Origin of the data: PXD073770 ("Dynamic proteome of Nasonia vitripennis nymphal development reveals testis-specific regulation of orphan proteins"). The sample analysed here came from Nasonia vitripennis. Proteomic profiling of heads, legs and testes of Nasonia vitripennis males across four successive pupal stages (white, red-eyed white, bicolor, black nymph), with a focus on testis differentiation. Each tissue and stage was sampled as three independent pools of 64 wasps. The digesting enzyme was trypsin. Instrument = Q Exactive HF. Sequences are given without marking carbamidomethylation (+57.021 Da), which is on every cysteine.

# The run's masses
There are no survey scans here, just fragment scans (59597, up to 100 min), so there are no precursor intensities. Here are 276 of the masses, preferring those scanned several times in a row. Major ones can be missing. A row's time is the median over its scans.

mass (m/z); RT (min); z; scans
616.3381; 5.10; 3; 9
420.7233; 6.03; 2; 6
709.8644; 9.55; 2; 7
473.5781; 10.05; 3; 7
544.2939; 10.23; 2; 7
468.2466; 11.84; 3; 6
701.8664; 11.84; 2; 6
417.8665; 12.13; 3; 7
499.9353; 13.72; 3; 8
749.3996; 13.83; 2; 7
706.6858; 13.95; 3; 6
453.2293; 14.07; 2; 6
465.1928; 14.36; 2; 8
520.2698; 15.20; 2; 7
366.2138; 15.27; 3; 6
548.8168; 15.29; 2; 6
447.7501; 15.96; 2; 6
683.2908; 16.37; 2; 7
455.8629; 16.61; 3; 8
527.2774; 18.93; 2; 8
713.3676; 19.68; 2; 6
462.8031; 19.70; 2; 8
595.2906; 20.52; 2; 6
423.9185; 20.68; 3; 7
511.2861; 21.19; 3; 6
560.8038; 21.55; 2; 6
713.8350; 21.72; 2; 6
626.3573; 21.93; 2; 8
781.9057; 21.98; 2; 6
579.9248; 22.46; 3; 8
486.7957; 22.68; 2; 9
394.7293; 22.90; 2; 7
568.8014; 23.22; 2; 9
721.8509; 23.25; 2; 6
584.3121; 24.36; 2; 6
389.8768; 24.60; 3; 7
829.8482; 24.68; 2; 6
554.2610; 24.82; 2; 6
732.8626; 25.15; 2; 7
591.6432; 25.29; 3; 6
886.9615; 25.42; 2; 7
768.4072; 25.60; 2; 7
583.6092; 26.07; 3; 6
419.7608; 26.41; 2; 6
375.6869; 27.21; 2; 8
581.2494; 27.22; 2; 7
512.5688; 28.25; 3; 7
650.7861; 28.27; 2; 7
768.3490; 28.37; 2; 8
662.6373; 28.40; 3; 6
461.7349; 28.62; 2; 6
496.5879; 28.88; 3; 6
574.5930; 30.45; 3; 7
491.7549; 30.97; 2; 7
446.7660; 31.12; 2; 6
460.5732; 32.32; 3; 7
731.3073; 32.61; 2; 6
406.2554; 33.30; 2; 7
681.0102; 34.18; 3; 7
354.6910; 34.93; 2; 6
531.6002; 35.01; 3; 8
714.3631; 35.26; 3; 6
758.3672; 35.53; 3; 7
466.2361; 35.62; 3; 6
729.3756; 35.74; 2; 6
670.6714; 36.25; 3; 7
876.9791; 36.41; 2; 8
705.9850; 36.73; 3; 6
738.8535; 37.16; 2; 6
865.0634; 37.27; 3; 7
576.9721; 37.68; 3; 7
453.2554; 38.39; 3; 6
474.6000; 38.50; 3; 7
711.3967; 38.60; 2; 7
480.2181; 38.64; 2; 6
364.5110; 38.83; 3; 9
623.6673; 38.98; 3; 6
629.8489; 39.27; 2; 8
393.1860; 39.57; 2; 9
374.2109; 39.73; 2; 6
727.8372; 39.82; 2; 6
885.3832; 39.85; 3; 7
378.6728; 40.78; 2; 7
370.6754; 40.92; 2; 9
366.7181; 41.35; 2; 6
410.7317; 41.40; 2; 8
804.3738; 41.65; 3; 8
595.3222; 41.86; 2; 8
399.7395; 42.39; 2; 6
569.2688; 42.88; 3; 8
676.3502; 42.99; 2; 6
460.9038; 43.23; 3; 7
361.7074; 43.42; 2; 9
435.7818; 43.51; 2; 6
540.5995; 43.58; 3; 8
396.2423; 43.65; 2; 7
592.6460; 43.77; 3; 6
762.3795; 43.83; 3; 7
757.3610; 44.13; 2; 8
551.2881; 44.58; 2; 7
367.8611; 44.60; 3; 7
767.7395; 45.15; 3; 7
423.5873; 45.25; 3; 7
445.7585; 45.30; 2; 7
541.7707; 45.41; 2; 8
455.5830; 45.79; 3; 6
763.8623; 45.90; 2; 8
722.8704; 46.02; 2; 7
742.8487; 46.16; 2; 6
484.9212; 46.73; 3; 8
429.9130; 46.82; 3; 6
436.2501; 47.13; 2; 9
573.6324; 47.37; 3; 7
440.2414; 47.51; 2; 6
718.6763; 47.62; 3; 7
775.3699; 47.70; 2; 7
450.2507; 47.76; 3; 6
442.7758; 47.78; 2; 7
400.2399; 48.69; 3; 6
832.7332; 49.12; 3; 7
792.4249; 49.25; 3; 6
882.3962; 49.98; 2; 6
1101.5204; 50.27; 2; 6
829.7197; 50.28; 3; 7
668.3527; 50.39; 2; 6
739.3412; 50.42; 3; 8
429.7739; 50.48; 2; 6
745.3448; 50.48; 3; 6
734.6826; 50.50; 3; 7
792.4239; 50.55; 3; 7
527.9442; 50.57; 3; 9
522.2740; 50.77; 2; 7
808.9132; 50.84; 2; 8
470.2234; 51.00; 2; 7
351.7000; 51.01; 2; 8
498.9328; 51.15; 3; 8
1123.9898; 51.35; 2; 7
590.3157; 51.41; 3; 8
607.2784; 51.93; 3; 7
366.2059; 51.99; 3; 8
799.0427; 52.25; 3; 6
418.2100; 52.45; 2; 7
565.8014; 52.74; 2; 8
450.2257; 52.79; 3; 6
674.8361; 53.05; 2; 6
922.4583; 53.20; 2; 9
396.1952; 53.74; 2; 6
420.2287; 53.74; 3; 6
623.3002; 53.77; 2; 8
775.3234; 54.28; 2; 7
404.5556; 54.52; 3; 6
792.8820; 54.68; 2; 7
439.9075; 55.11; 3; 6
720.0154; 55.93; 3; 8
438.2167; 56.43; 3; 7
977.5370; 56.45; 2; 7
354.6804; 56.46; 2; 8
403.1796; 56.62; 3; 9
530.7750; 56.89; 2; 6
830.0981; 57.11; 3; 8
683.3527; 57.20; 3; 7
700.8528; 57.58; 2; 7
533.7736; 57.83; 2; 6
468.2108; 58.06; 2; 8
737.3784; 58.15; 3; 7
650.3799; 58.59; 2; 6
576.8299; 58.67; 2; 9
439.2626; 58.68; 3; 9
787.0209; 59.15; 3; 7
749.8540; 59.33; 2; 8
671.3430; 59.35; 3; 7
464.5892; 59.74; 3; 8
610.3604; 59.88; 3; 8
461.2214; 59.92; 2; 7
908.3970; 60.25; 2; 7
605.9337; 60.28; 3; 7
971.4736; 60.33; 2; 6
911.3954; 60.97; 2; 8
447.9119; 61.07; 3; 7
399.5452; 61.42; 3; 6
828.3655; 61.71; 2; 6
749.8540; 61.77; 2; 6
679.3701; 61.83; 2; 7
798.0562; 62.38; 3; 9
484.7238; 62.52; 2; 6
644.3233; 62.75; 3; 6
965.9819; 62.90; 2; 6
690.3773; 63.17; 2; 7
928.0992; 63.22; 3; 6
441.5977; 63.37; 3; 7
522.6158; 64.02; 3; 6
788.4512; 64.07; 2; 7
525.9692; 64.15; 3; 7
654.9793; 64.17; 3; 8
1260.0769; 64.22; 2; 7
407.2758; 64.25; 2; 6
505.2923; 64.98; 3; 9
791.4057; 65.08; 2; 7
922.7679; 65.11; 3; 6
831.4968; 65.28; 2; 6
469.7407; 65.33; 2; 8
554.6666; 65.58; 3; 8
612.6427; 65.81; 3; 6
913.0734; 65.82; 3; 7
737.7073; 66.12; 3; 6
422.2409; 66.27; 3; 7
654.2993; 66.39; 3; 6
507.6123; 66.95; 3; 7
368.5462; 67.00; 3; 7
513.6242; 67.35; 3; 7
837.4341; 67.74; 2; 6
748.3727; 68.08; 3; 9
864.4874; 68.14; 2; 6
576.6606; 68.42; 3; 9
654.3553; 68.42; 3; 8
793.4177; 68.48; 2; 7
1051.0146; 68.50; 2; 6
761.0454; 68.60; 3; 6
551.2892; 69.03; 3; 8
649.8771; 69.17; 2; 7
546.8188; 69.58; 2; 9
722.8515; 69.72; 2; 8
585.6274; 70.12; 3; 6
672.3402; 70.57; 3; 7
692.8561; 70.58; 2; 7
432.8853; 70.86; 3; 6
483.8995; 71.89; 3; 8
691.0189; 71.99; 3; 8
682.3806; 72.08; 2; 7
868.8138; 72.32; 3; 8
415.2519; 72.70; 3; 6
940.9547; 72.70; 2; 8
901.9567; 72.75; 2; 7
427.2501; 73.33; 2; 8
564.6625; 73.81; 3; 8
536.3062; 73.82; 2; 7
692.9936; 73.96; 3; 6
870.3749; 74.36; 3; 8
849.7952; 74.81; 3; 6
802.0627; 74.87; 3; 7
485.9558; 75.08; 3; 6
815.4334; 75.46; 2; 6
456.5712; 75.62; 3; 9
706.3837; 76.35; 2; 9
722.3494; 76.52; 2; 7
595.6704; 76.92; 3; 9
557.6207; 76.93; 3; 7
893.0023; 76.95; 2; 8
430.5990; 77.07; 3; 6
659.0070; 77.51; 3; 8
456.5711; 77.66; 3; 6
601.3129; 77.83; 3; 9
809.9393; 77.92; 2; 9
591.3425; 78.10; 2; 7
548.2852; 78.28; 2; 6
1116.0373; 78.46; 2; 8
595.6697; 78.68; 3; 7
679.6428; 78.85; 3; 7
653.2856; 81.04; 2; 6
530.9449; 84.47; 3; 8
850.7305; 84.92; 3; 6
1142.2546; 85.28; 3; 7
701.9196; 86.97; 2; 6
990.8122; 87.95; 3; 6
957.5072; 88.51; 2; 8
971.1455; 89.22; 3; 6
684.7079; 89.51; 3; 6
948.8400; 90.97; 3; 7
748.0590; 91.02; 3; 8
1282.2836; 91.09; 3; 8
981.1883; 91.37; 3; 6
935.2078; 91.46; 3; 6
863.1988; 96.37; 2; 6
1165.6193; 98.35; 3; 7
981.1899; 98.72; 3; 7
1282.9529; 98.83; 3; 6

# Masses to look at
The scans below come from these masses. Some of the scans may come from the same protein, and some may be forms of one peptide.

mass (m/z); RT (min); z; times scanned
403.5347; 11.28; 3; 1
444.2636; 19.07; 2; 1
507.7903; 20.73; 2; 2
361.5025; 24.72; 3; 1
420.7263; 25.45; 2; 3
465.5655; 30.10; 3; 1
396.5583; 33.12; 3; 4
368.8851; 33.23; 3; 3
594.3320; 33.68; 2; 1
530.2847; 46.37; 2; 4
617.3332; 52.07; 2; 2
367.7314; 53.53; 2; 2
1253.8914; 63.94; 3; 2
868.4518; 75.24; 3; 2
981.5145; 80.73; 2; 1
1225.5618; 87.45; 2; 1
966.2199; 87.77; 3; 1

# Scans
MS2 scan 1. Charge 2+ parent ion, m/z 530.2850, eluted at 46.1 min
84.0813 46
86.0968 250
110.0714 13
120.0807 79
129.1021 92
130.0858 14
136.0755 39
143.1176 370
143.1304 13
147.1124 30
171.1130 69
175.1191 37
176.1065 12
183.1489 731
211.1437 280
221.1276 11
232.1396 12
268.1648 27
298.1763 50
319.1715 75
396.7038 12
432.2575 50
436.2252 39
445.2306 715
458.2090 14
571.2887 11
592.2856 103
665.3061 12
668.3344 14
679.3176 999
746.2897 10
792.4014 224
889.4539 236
Labelled peaks:
y1: 175.12
y2: 232.14
y3: 319.17
y4: 432.26
y5: 592.29
y6: 679.32
y7: 792.40
y7++: 396.70
y8: 889.45
y8++: 445.23
b2: 171.11
b3: 268.16
y8-H2O++: 436.23
a2: 143.12
int. IP-CO: 183.15
int. IP: 211.14
int. PIS: 298.18
int. PISC: 458.21
int. PISCI: 571.29
L/I immonium: 86.10
ID: GIPISCISGR - 0.99
From: Transferrin (A0A7M7QMN1)

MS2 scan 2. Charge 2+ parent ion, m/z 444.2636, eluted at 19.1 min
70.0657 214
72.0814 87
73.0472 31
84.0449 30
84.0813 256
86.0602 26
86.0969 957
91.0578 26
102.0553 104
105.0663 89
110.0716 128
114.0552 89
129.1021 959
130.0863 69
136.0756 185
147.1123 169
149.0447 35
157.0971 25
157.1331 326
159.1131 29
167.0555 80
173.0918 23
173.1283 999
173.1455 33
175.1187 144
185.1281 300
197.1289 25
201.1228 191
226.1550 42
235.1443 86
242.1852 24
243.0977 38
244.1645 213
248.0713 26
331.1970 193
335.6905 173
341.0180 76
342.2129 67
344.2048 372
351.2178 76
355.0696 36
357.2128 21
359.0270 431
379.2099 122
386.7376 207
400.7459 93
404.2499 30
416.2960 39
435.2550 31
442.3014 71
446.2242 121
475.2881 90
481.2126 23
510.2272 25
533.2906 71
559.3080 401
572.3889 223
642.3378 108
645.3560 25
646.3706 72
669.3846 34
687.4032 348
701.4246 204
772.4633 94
Labelled peaks:
y1: 147.11
y2: 244.16
y3: 331.20
y4: 446.22
y5: 559.31
y6: 687.40
y6++: 344.20
y7++: 400.75
b2: 201.12
b4: 442.30
y1-H2O: 129.10
y1-NH3: 130.09
y2-H2O: 226.16
y6-NH3++: 335.69
a2: 173.13
parent-H2O++: 435.26
int. LK: 242.19
int. KID: 357.21
P immonium: 70.07
K-NH3 immonium: 84.08
L/I immonium: 86.10
ID: SLKIDSPK - 0.99
From: Transferrin (A0A7M7QMN1)

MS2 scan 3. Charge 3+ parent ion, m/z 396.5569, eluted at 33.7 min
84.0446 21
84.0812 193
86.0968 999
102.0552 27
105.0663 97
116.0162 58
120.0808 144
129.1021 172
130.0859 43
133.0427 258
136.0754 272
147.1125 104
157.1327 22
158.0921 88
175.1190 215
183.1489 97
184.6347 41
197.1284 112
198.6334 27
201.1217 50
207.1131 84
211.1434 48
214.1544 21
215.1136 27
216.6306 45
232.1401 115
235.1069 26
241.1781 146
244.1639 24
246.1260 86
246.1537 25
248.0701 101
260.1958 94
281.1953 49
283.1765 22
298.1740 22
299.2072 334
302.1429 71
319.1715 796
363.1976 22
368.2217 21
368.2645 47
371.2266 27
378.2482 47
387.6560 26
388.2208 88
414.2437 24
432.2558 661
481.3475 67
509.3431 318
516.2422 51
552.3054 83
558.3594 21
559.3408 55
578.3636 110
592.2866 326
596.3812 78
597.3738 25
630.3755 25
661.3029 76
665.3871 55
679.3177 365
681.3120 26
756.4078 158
Relative to scan 1, this peptide measures about 128.09 Da heavier. Shared peaks include scan 1's y1, y2, y3, y4, y5 and y6. Shifted by that mass: that scan's b2 to 299.21 (b3 here).
Labelled peaks:
y1: 175.12
y2: 232.14
y3: 319.17
y4: 432.26
y4++: 216.63
y5: 592.29
y6: 679.32
b3: 299.21
b4++: 198.63
b5: 509.34
b6: 596.38
b7: 756.41
y1-NH3: 158.09
y2-NH3: 215.11
y3-NH3: 302.14
y4-H2O: 414.24
y6-H2O: 661.30
b3-H2O: 281.20
b4-H2O: 378.25
b6-H2O: 578.36
a5: 481.35
int. IP-CO: 183.15
int. IS: 201.12
int. IP: 211.14
int. SC: 248.07
int. PIS: 298.17
K-NH3 immonium: 84.08
L/I immonium: 86.10
C(cam) immonium: 133.04
ID: KGIPISCISGR - 0.99
From: Transferrin (A0A7M7QMN1)

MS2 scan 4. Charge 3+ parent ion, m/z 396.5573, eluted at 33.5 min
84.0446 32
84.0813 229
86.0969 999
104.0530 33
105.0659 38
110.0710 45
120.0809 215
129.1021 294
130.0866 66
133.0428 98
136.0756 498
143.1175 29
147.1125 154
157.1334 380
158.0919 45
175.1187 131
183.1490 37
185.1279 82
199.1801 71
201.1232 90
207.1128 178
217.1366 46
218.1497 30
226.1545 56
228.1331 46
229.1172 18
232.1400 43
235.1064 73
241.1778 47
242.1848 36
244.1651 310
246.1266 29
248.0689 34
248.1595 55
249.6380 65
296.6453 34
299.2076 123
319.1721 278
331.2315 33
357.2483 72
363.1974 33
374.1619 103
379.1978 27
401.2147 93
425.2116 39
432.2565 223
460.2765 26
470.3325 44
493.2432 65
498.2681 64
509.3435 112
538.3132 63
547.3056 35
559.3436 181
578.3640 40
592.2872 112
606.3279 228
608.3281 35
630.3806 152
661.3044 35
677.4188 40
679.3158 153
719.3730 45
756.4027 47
The same precursor as scan 3 and at about the same time. Shared peaks include scan 3's b5, b7, y1, y2, y3, y4, y5 and y6.
Labelled peaks:
y1: 175.12
y2: 232.14
y3: 319.17
y4: 432.26
y5: 592.29
y5++: 296.65
y6: 679.32
b3: 299.21
b5: 509.34
b7: 756.40
y1-NH3: 158.09
y6-H2O: 661.30
b6-H2O: 578.36
b10-H2O++: 498.27
K-NH3 immonium: 84.08
L/I immonium: 86.10
C(cam) immonium: 133.04
ID: KGIPISCISGR - 0.99
From: Transferrin (A0A7M7QMN1)

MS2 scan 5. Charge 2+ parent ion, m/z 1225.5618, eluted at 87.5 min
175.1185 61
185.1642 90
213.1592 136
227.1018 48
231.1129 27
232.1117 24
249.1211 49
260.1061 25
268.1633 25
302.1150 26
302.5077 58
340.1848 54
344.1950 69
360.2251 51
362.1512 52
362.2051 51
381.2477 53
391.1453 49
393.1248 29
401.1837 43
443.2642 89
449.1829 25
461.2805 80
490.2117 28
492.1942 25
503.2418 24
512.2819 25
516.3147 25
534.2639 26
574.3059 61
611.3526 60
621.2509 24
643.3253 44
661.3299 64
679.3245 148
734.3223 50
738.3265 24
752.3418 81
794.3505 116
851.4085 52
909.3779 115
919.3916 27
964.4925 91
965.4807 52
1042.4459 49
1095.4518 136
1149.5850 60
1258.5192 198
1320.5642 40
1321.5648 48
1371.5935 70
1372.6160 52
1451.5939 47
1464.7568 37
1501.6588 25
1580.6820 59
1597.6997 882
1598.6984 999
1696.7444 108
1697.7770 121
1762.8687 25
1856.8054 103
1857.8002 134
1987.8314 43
Labelled peaks:
y5: 679.32
y6: 794.35
y7: 909.38
y8: 1095.45
y9: 1258.52
y10: 1371.59
y12: 1597.70
y13: 1696.74
y14: 1856.81
y15: 1987.83
b2: 213.16
b3: 360.23
b4: 461.28
b6: 752.34
b7: 851.41
y9-NH3++: 621.25
y12-NH3: 1580.68
b4-H2O: 443.26
b5-H2O: 574.31
b6-H2O: 734.32
a2: 185.16
int. PE: 227.10
int. FT-H2O: 231.11
int. CV-CO: 232.11
int. FT: 249.12
int. CV: 260.11
int. WD: 302.12
int. PEI: 340.18
int. IFT-H2O: 344.20
int. IFT: 362.21
int. MCV: 391.15
int. TMC: 393.12
int. TMCV: 492.19
y12 isotope: 1598.70
y14 isotope: 1857.80
ID: VIFTMCVPEIYWDDCLQMK at M+2 - 0.99
From: Transferrin (A0A7M7QMN1)

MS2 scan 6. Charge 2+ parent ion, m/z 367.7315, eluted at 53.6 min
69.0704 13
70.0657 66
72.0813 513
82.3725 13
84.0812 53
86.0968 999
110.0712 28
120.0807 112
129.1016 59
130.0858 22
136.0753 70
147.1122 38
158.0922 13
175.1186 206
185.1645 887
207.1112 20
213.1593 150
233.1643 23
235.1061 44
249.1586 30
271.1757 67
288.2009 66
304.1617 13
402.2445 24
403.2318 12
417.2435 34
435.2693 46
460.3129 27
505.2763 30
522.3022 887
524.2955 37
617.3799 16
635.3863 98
Labelled peaks: none made
ID: no reliable match

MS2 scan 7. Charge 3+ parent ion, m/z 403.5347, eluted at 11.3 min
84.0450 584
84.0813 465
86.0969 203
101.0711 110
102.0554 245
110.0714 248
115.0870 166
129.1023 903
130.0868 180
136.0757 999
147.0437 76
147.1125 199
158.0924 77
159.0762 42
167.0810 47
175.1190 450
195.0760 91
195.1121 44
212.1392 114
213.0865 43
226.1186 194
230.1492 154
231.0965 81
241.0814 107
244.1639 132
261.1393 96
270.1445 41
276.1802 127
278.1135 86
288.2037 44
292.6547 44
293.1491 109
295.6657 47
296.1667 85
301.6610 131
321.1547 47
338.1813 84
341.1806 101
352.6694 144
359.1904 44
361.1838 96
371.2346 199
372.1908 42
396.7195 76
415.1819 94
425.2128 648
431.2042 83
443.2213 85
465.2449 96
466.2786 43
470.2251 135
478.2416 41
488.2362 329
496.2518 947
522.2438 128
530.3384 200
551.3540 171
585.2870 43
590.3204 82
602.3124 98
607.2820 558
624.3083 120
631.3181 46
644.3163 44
Labelled peaks:
y1: 175.12
y2: 338.18
y3: 425.21
y4: 496.25
y5: 624.31
y6++: 361.18
b2: 230.15
b3: 359.19
b4: 488.24
b5: 585.29
b5++: 293.15
y1-NH3: 158.09
y2-NH3: 321.15
y4-H2O: 478.24
y5-NH3: 607.28
y6-NH3++: 352.67
b2-H2O: 212.14
b3-H2O: 341.18
b4-H2O: 470.23
int. AS: 159.08
int. PQ: 226.12
E-H2O immonium: 84.05
K-NH3 immonium: 84.08
Q immonium: 101.07
E immonium: 102.06
Y immonium: 136.08
ID: TKEEPQASYR - 0.99
From: Transferrin (A0A7M7QMN1)

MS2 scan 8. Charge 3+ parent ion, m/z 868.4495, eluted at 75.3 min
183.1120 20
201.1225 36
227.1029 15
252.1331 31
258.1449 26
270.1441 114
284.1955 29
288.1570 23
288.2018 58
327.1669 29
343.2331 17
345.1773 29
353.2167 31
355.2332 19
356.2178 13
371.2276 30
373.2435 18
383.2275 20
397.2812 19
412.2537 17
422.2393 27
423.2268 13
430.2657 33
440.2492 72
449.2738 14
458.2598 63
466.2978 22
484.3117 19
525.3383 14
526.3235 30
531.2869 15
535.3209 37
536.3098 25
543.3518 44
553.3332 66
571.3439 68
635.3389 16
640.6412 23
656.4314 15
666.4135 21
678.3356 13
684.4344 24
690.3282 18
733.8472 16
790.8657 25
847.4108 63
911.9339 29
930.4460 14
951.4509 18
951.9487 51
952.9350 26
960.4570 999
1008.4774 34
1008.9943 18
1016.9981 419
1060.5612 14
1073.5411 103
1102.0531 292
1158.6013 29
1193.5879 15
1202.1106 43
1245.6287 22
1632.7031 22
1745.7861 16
Labelled peaks:
y2: 288.20
y4: 531.29
y11++: 690.33
y12++: 733.85
y13++: 790.87
y14++: 847.41
y15++: 911.93
y16++: 960.46
y17++: 1017.00
y18++: 1073.54
y19++: 1102.05
y20++: 1158.60
y21++: 1202.11
y22++: 1245.63
b2: 201.12
b3: 288.16
b5: 458.26
b6: 571.34
b7: 684.43
y16-H2O++: 951.45
y16-NH3++: 951.95
y17-NH3++: 1008.48
y21-NH3++: 1193.59
b2-H2O: 183.11
b3-H2O: 270.14
b4-H2O: 383.23
b5-H2O: 440.25
b6-H2O: 553.33
b7-H2O: 666.41
a5: 430.27
a6: 543.35
a7: 656.43
int. PE: 227.10
int. SLG: 258.14
int. LGI: 284.20
int. SSLG: 345.18
int. SLGI: 371.23
int. LGIL: 397.28
ID: LSSLGILPELNSPEYSSRENELR - 0.99
From: Transferrin (A0A7M7QMN1)

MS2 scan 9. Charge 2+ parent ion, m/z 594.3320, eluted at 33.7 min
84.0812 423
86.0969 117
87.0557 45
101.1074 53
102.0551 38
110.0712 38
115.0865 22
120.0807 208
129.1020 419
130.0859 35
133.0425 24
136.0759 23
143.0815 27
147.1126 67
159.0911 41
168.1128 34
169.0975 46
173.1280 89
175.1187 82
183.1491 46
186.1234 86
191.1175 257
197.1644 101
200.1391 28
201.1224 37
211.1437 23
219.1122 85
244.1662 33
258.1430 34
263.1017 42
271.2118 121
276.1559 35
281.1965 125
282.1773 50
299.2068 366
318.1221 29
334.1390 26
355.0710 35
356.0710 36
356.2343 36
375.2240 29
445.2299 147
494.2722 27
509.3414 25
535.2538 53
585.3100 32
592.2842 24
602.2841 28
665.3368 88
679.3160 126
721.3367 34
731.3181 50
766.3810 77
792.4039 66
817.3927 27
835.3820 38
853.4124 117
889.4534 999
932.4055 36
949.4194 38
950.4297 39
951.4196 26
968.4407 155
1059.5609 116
Same neutral mass as scan 3, at another charge and at about the same time. Shared peaks include that scan's b3, b5, y1, y5 and y6.
Labelled peaks:
y1: 175.12
y5: 592.28
y6: 679.32
y7: 792.40
y8: 889.45
y8++: 445.23
y10: 1059.56
b2: 186.12
b3: 299.21
b5: 509.34
b2-H2O: 168.11
b2-NH3: 169.10
b3-H2O: 281.20
b3-NH3: 282.18
a1: 101.11
a3: 271.21
int. IS-CO: 173.13
int. IP-CO: 183.15
int. IS: 201.12
int. IP: 211.14
int. ISG: 258.14
K-NH3 immonium: 84.08
L/I immonium: 86.10
C(cam) immonium: 133.04
ID: KGIPISCISGR - 0.99
From: Transferrin (A0A7M7QMN1)

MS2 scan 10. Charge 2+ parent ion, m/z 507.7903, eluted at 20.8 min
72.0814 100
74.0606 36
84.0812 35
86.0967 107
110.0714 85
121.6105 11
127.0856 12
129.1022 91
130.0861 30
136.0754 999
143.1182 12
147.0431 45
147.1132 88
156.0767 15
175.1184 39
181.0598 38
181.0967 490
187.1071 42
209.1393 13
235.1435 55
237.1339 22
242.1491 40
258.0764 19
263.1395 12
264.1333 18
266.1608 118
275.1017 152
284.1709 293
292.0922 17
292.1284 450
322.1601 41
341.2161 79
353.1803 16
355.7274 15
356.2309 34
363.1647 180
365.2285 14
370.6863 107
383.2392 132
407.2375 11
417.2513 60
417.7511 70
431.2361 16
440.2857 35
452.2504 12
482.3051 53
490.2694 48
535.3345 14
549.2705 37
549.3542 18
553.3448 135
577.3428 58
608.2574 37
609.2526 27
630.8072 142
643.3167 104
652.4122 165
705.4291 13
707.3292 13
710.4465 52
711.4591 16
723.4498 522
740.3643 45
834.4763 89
Labelled peaks:
y1: 147.11
y2: 284.17
y3: 383.24
y4: 482.31
y5: 553.34
y6: 652.41
y7: 723.45
b2: 292.13
b3: 363.16
y1-H2O: 129.10
y1-NH3: 130.09
y2-H2O: 266.16
y3-H2O: 365.23
y8-NH3: 834.48
b2-NH3: 275.10
a2: 264.13
int. VH-CO: 209.14
int. VH: 237.13
int. AVA: 242.15
int. AVAV: 341.22
int. AVVH: 407.24
V immonium: 72.08
K-NH3 immonium: 84.08
H immonium: 110.07
Y immonium: 136.08
ID: YQAVAVVHK - 0.99
From: Transferrin (A0A7M7QMN1)

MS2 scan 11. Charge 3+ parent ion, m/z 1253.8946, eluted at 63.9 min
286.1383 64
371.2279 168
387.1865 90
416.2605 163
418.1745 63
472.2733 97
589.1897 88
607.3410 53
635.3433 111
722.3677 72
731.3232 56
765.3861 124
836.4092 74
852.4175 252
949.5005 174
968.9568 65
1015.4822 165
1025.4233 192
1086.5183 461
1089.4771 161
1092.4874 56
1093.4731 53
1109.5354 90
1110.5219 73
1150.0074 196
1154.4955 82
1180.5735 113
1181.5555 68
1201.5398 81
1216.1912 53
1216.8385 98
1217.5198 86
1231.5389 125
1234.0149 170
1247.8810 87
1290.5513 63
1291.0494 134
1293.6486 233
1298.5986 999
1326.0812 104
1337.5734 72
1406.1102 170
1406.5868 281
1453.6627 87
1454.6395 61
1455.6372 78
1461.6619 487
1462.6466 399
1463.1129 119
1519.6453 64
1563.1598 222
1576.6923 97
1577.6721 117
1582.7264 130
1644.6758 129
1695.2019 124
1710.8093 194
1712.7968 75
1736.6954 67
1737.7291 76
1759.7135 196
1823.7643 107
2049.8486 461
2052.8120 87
Labelled peaks:
y4: 416.26
y7: 765.39
y8: 852.42
y9: 1015.48
y10: 1086.52
y11: 1201.54
y12: 1298.60
y13: 1461.66
y13++: 731.32
y14: 1576.69
y15: 1736.70
y16: 1823.76
y18: 2049.85
y18++: 1025.42
y19++: 1089.48
y21++: 1234.01
y22++: 1290.55
y23++: 1326.08
y24++: 1406.11
y25++: 1462.65
y26++: 1519.65
y27++: 1563.16
y28++: 1644.68
y29++: 1695.20
y30++: 1759.71
y31+++: 1216.19
b3: 371.23
b4: 472.27
b5: 635.34
b6: 722.37
b7: 836.41
b8: 949.50
b9: 1109.54
b10: 1180.57
b11: 1293.65
b12: 1453.66
b13: 1582.73
b14: 1710.81
b16++: 968.96
b18++: 1092.49
b19++: 1150.01
b20++: 1231.54
b22++: 1337.57
b24++: 1454.64
a5: 607.34
parent-H2O+++: 1247.88
int. CEK: 418.17
int. PESCD: 589.19
y22++ isotope: 1291.05
ID: LKETYSNLCALCEKPESCDYPDAYSGYEGALR - 0.99
From: Transferrin (A0A7M7QMN1)

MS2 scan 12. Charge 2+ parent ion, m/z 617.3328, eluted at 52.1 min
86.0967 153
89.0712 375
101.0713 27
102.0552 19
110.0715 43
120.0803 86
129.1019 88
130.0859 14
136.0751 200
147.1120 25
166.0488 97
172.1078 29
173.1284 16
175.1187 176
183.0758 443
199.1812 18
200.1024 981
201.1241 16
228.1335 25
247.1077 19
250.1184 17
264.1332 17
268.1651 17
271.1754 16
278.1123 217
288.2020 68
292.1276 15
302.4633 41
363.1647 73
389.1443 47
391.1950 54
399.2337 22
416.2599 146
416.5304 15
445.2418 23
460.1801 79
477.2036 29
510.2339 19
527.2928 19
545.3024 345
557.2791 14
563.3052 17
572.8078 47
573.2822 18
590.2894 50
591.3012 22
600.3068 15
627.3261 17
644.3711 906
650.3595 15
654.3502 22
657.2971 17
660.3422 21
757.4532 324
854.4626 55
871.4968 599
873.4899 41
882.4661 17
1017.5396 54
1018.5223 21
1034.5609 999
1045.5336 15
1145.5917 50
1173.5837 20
Labelled peaks:
y1: 175.12
y2: 288.20
y3: 416.26
y4: 545.30
y5: 644.37
y6: 757.45
y7: 871.50
y8: 1034.56
b2: 200.10
b3: 363.16
b4: 477.20
b5: 590.29
y2-NH3: 271.18
y3-NH3: 399.23
y4-H2O: 527.29
y7-NH3: 854.46
y8-NH3: 1017.54
y9-NH3: 1145.59
y9-H2O++: 572.81
b2-NH3: 183.08
b4-NH3: 460.18
a2: 172.11
int. NI: 228.13
int. YN-CO: 250.12
int. QY-CO: 264.13
int. YN: 278.11
int. QY: 292.13
int. YNI: 391.20
L/I immonium: 86.10
Q immonium: 101.07
E immonium: 102.06
Y immonium: 136.08
ID: AQYNIVEQIR - 0.99
From: Transferrin (A0A7M7QMN1)

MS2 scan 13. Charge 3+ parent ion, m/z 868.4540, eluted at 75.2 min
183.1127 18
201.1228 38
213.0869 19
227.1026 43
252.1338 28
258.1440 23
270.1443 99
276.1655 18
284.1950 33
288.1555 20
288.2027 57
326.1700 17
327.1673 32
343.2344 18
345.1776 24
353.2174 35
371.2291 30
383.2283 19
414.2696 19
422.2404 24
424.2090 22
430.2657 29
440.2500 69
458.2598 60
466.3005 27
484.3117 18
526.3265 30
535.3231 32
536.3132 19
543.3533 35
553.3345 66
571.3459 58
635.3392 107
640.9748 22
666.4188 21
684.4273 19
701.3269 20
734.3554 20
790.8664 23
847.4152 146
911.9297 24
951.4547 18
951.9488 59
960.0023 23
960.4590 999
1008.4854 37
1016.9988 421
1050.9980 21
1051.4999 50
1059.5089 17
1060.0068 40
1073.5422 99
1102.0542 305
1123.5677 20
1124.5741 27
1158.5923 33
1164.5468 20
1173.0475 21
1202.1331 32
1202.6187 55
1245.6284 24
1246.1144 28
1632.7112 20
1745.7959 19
Same precursor as scan 8 and at about the same time. Recurring here: that scan's y13++, y14++, y15++, y16++, y17++, y18++, y19++ and y22++.
Labelled peaks:
y2: 288.20
y13++: 790.87
y14++: 847.42
y15++: 911.93
y16++: 960.46
y17++: 1017.00
y18++: 1073.54
y19++: 1102.05
y22++: 1245.63
b2: 201.12
b3: 288.16
b5: 458.26
b6: 571.35
b7: 684.43
y16-H2O++: 951.45
y16-NH3++: 951.95
y17-NH3++: 1008.49
b2-H2O: 183.11
b3-H2O: 270.14
b4-H2O: 383.23
b5-H2O: 440.25
b6-H2O: 553.33
b7-H2O: 666.42
a5: 430.27
a6: 543.35
int. PE: 227.10
int. SLG: 258.14
int. LGI: 284.20
int. SSLG: 345.18
int. SLGI: 371.23
ID: LSSLGILPELNSPEYSSRENELR - 0.90
From: Transferrin (A0A7M7QMN1)

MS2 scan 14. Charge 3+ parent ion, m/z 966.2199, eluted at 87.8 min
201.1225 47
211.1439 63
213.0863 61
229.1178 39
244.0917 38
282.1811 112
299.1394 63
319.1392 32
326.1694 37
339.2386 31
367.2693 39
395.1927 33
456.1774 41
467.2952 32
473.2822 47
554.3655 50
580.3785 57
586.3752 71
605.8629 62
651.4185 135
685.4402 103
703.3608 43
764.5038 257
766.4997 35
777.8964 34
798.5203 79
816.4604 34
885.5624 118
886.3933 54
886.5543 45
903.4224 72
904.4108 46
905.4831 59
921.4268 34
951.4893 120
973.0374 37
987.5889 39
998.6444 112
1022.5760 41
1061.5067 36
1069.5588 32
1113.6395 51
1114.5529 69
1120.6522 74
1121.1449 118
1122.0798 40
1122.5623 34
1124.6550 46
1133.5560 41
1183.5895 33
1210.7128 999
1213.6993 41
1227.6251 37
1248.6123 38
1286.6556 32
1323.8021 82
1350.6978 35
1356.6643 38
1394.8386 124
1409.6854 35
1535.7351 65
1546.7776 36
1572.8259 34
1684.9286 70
Labelled peaks: none made
ID: none found

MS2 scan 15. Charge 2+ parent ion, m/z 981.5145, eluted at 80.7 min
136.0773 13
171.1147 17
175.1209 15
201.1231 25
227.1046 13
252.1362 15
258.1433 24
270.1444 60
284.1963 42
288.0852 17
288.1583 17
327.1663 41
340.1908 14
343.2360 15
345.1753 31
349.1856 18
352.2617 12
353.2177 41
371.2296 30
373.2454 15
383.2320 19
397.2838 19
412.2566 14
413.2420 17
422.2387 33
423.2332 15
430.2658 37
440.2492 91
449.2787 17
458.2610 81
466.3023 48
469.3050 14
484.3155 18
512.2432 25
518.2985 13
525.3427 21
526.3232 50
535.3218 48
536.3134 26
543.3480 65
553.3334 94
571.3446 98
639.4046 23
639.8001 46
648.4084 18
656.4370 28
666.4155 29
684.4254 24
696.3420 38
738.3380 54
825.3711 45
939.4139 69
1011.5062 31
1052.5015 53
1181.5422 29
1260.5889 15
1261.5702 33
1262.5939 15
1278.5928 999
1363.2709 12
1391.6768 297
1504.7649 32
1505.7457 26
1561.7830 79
Against scan 8, the neutral mass is about 641.31 Da lighter. Recurring here: scan 8's b2, b3, b5, b6 and b7. Moved by the same mass, divided by the ion's charge: scan 8's y16++ to 639.80 (y11++ here), y17++ to 696.34 (y12++ here).
Labelled peaks:
y1: 175.12
y3: 349.19
y4: 512.24
y6: 738.34
y7: 825.37
y8: 939.41
y9: 1052.50
y10: 1181.54
y11: 1278.59
y11++: 639.80
y12: 1391.68
y12++: 696.34
y13: 1504.76
y14: 1561.78
b2: 201.12
b3: 288.16
b5: 458.26
b6: 571.34
b7: 684.43
y11-H2O: 1260.59
y11-NH3: 1261.57
b3-H2O: 270.14
b4-H2O: 383.23
b5-H2O: 440.25
b6-H2O: 553.33
b7-H2O: 666.42
a5: 430.27
a6: 543.35
a7: 656.44
int. PE: 227.10
int. SLG: 258.14
int. LGI: 284.20
int. SSLG: 345.18
int. SLGI: 371.23
Y immonium: 136.08
ID: LSSLGILPELNSPEYSSR - 0.99
From: Transferrin (A0A7M7QMN1)

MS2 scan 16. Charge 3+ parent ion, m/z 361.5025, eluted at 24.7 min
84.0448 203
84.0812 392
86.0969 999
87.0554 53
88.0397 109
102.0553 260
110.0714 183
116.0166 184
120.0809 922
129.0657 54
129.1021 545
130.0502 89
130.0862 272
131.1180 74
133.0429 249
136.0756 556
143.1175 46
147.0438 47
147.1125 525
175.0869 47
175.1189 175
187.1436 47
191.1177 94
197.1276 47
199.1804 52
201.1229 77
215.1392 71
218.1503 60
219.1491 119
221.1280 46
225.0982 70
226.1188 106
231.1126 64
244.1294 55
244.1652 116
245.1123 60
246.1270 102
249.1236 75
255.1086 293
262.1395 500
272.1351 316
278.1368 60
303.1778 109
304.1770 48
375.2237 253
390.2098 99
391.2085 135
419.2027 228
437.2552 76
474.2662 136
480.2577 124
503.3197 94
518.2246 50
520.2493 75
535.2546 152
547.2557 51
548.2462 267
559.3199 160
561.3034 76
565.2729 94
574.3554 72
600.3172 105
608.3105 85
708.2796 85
Labelled peaks:
y1: 147.11
y2: 262.14
y3: 375.22
y4: 535.25
b2: 272.14
b3: 419.20
b4: 548.25
b5: 708.28
y1-H2O: 129.10
y1-NH3: 130.09
y2-H2O: 244.13
y2-NH3: 245.11
y4-NH3: 518.22
b2-NH3: 255.11
a1: 88.04
a3: 391.21
a4: 520.25
int. RF: 304.18
E-H2O immonium: 84.04
K-NH3 immonium: 84.08
L/I immonium: 86.10
E immonium: 102.06
F immonium: 120.08
C(cam) immonium: 133.04
ID: DRFECIDK - 0.99
From: Transferrin (A0A7M7QMN1)

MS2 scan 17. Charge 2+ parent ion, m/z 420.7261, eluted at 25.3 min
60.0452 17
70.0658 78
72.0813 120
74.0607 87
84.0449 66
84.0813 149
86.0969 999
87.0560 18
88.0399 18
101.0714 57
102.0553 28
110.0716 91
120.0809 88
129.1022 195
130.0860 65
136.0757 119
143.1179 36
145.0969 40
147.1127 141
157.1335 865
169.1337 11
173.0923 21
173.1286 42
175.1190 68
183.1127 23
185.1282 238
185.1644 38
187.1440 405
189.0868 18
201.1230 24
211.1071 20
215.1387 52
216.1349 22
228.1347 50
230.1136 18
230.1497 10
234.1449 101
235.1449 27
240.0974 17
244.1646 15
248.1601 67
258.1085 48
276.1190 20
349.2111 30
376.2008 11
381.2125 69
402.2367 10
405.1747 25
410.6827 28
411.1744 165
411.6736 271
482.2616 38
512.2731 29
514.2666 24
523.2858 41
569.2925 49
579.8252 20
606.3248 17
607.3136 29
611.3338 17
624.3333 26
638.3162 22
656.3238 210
Labelled peaks:
y1: 147.11
y2: 234.14
y3: 381.21
y4: 482.26
y5: 569.29
y6: 656.32
b2: 185.13
b6: 607.31
y1-H2O: 129.10
y1-NH3: 130.09
y2-H2O: 216.13
y6-H2O: 638.32
y7-H2O++: 376.20
a2: 157.13
a3: 244.16
int. LS-CO: 173.13
int. LS-H2O: 183.11
int. ST: 189.09
int. LS: 201.12
int. SST-H2O: 258.11
int. SST: 276.12
S immonium: 60.05
T immonium: 74.06
K-NH3 immonium: 84.08
L/I immonium: 86.10
F immonium: 120.08
ID: ALSSTFSK - 0.99
From: Transferrin (A0A7M7QMN1)

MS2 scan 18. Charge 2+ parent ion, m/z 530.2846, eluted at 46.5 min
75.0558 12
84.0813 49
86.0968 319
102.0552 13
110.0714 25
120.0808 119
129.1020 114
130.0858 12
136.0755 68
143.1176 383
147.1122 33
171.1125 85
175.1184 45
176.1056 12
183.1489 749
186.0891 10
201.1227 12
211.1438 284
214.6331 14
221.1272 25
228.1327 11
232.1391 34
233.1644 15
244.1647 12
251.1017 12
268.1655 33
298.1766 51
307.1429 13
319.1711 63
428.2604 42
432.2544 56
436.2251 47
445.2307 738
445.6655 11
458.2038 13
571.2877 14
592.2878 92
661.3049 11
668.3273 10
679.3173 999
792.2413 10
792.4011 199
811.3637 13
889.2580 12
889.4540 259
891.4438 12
The same precursor as scan 1 and at about the same time. The peaks in common include scan 1's y2, y3, y4, y5, y6, y7, y8 and y8++.
Labelled peaks:
y1: 175.12
y2: 232.14
y3: 319.17
y4: 432.25
y5: 592.29
y6: 679.32
y7: 792.40
y8: 889.45
y8++: 445.23
b2: 171.11
b3: 268.17
y6-H2O: 661.30
y8-H2O++: 436.23
a2: 143.12
int. IP-CO: 183.15
int. IS: 201.12
int. IP: 211.14
int. PIS: 298.18
int. PISC: 458.20
int. PISCI: 571.29
L/I immonium: 86.10
ID: GIPISCISGR - 0.99
From: Transferrin (A0A7M7QMN1)

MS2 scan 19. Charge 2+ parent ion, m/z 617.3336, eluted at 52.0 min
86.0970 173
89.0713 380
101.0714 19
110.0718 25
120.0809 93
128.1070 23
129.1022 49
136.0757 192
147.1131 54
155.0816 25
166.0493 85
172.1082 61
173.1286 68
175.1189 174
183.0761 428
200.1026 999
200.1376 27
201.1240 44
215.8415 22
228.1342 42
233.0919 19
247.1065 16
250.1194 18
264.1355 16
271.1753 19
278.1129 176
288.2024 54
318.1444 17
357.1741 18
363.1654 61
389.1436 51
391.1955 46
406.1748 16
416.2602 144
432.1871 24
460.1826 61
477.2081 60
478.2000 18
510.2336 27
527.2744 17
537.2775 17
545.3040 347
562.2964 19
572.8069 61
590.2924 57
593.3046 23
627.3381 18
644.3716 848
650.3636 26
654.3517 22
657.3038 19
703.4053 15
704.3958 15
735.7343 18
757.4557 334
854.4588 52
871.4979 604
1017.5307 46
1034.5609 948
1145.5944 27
Same precursor as scan 12 and at about the same time. Shared peaks include scan 12's y1, y2, y3, y4, y5, y6, y7 and y8.
Labelled peaks:
y1: 175.12
y2: 288.20
y3: 416.26
y4: 545.30
y5: 644.37
y6: 757.46
y7: 871.50
y8: 1034.56
b2: 200.10
b3: 363.17
b4: 477.21
b5: 590.29
y2-NH3: 271.18
y8-NH3: 1017.53
y9-NH3: 1145.59
y9-H2O++: 572.81
b2-NH3: 183.08
b4-NH3: 460.18
a2: 172.11
a5: 562.30
int. NI-CO: 200.14
int. NI: 228.13
int. YN-CO: 250.12
int. YN: 278.11
int. VEQ: 357.17
int. YNI: 391.20
int. QYN: 406.17
L/I immonium: 86.10
Q immonium: 101.07
Y immonium: 136.08
ID: AQYNIVEQIR - 0.99
From: Transferrin (A0A7M7QMN1)

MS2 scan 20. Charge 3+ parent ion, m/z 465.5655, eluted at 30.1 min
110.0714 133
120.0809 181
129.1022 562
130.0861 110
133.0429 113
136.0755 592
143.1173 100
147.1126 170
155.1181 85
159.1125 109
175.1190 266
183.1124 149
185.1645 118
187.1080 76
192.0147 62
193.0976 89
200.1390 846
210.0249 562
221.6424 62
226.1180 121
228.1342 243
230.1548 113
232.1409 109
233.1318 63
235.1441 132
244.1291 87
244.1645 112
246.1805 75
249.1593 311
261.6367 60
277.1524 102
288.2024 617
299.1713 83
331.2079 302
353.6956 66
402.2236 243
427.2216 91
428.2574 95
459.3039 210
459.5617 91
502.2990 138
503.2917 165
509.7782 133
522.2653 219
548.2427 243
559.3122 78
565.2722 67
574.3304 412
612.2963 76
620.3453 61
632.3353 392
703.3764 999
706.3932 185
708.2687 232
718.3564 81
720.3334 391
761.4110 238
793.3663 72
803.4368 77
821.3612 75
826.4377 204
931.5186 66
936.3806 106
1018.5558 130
Against scan 16, the neutral mass is about 312.19 Da heavier. The peaks in common include scan 16's b4 and b5. Moved by the same mass: scan 16's y1 to 459.30 (y4 here), y2 to 574.33 (y5 here).
Labelled peaks:
y1: 175.12
y2: 232.14
y3: 331.21
y4: 459.30
y4++: 230.15
y5: 574.33
y10+++: 427.22
b4: 548.24
b5: 708.27
b6: 821.36
b7: 936.38
y4-NH3++: 221.64
a6: 793.37
parent-H2O+++: 459.56
F immonium: 120.08
C(cam) immonium: 133.04
ID: DRFECIDKVGR - 0.99
From: Transferrin (A0A7M7QMN1)
Apparently also in the isolation window: NLAENITR, charge 2, m/z 465.75; its peaks: b2 228.13, b3 299.17, y4 503.29, y5 632.34, y6 703.38

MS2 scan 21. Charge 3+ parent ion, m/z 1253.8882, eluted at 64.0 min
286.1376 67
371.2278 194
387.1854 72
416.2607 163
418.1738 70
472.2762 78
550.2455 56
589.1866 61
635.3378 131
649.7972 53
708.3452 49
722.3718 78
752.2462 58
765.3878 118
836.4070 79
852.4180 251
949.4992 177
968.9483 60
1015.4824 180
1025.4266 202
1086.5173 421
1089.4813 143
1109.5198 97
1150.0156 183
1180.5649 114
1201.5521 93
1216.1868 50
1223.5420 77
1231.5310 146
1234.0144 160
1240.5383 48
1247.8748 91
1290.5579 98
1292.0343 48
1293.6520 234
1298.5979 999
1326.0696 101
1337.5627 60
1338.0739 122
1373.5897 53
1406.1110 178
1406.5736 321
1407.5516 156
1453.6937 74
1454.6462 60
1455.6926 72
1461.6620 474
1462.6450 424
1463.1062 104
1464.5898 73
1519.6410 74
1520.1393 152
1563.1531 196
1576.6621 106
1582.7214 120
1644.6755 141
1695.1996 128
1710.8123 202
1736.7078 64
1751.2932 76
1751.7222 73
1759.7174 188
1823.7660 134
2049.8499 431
The same precursor as scan 11 and at about the same time. The peaks in common include that scan's y24++, y25++, y26++, y27++, y28++, y29++, y30++ and y31+++.
Labelled peaks:
y4: 416.26
y7: 765.39
y8: 852.42
y9: 1015.48
y10: 1086.52
y11: 1201.55
y12: 1298.60
y12++: 649.80
y13: 1461.66
y14: 1576.66
y15: 1736.71
y16: 1823.77
y18: 2049.85
y18++: 1025.43
y19++: 1089.48
y21++: 1234.01
y22++: 1290.56
y23++: 1326.07
y24++: 1406.11
y25++: 1462.65
y26++: 1519.64
y27++: 1563.15
y28++: 1644.68
y29++: 1695.20
y30++: 1759.72
y31+++: 1216.19
b3: 371.23
b4: 472.28
b5: 635.34
b6: 722.37
b7: 836.41
b8: 949.50
b9: 1109.52
b10: 1180.56
b11: 1293.65
b12: 1453.69
b13: 1582.72
b14: 1710.81
b16++: 968.95
b19++: 1150.02
b20++: 1231.53
b22++: 1337.56
b24++: 1454.65
parent-H2O+++: 1247.87
int. CEK: 418.17
int. PESCD: 589.19
b22++ isotope: 1338.07
y26++ isotope: 1520.14
ID: LKETYSNLCALCEKPESCDYPDAYSGYEGALR - 0.99
From: Transferrin (A0A7M7QMN1)

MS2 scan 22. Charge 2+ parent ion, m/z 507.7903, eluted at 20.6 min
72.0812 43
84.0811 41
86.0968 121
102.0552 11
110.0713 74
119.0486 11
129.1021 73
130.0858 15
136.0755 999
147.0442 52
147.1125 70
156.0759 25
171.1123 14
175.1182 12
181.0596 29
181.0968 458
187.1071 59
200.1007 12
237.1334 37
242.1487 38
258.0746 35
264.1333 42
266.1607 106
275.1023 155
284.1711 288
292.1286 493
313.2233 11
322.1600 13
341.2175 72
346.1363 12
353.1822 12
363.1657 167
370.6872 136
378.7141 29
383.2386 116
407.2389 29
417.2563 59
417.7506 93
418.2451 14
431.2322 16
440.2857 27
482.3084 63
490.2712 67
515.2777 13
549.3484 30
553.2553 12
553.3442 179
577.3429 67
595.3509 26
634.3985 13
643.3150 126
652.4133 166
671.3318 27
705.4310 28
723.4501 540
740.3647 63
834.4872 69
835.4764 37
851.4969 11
Same precursor as scan 10 and at about the same time. The peaks in common include that scan's b3, y1, y2, y3, y4, y5, y6 and y7.
Labelled peaks:
y1: 147.11
y2: 284.17
y3: 383.24
y4: 482.31
y5: 553.34
y6: 652.41
y7: 723.45
b2: 292.13
b3: 363.17
y1-H2O: 129.10
y1-NH3: 130.09
y2-H2O: 266.16
y8-NH3: 834.49
b2-NH3: 275.10
b3-NH3: 346.14
a2: 264.13
int. AV: 171.11
int. QA: 200.10
int. VH: 237.13
int. AVA: 242.15
int. AVAV: 341.22
int. AVVH: 407.24
V immonium: 72.08
K-NH3 immonium: 84.08
H immonium: 110.07
Y immonium: 136.08
ID: YQAVAVVHK - 0.99
From: Transferrin (A0A7M7QMN1)

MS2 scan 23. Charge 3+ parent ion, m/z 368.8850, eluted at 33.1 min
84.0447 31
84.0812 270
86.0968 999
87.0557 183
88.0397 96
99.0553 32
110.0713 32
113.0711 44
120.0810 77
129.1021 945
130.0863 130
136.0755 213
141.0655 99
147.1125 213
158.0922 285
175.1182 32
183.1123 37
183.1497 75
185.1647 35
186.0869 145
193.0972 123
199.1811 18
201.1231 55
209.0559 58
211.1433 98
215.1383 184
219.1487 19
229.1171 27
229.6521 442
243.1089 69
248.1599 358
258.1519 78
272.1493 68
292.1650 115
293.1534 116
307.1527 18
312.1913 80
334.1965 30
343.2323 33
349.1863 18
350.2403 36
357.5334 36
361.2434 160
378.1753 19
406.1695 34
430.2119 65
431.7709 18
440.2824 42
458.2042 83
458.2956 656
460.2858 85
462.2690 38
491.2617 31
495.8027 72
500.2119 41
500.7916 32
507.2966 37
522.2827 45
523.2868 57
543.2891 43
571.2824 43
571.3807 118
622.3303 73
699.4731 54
Labelled peaks:
y1: 147.11
y2: 248.16
y3: 361.24
y4: 458.30
y4++: 229.65
y5: 571.38
y6: 699.47
y6++: 350.24
y7++: 431.77
y8++: 460.29
y9++: 495.80
b2: 186.09
b3: 243.11
b4: 406.17
y1-H2O: 129.10
y1-NH3: 130.09
y3-H2O: 343.23
y4-H2O: 440.28
a1: 87.06
a2: 158.09
a4: 378.18
int. IP-CO: 183.15
int. IP: 211.14
int. LT: 215.14
int. YK: 292.17
int. PLT: 312.19
int. GYK: 349.19
int. GYKI: 462.27
K-NH3 immonium: 84.08
L/I immonium: 86.10
Y immonium: 136.08
ID: NAGYKIPLTK - 0.99
From: Transferrin (A0A7M7QMN1)

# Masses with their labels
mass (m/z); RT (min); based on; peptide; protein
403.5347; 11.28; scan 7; TKEEPQASYR; Transferrin (A0A7M7QMN1)
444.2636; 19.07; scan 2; SLKIDSPK; Transferrin (A0A7M7QMN1)
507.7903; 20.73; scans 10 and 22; YQAVAVVHK; Transferrin (A0A7M7QMN1)
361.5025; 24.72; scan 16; DRFECIDK; Transferrin (A0A7M7QMN1)
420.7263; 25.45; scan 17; ALSSTFSK; Transferrin (A0A7M7QMN1)
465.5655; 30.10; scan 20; DRFECIDKVGR; Transferrin (A0A7M7QMN1)
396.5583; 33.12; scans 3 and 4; KGIPISCISGR; Transferrin (A0A7M7QMN1)
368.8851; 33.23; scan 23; NAGYKIPLTK; Transferrin (A0A7M7QMN1)
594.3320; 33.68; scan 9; KGIPISCISGR; Transferrin (A0A7M7QMN1)
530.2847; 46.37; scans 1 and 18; GIPISCISGR; Transferrin (A0A7M7QMN1)
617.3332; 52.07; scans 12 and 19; AQYNIVEQIR; Transferrin (A0A7M7QMN1)
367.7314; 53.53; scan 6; no label; -
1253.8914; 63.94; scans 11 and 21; LKETYSNLCALCEKPESCDYPDAYSGYEGALR; Transferrin (A0A7M7QMN1)
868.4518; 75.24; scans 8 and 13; LSSLGILPELNSPEYSSRENELR; Transferrin (A0A7M7QMN1)
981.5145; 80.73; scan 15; LSSLGILPELNSPEYSSR; Transferrin (A0A7M7QMN1)
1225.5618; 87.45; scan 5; VIFTMCVPEIYWDDCLQMK at M+2; Transferrin (A0A7M7QMN1)
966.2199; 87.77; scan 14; no label; -

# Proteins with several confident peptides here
- Scans 1, 2, 3, 4, 5, 7, 8, 9, 10, 11, 12, 13, 15, 16, 17, 18, 19, 20, 21, 22 and 23: 14 peptides of Transferrin (A0A7M7QMN1). These scans cover residues 27-45, 51-72, 97-133, 148-188 and 205-236 of its 724 residues.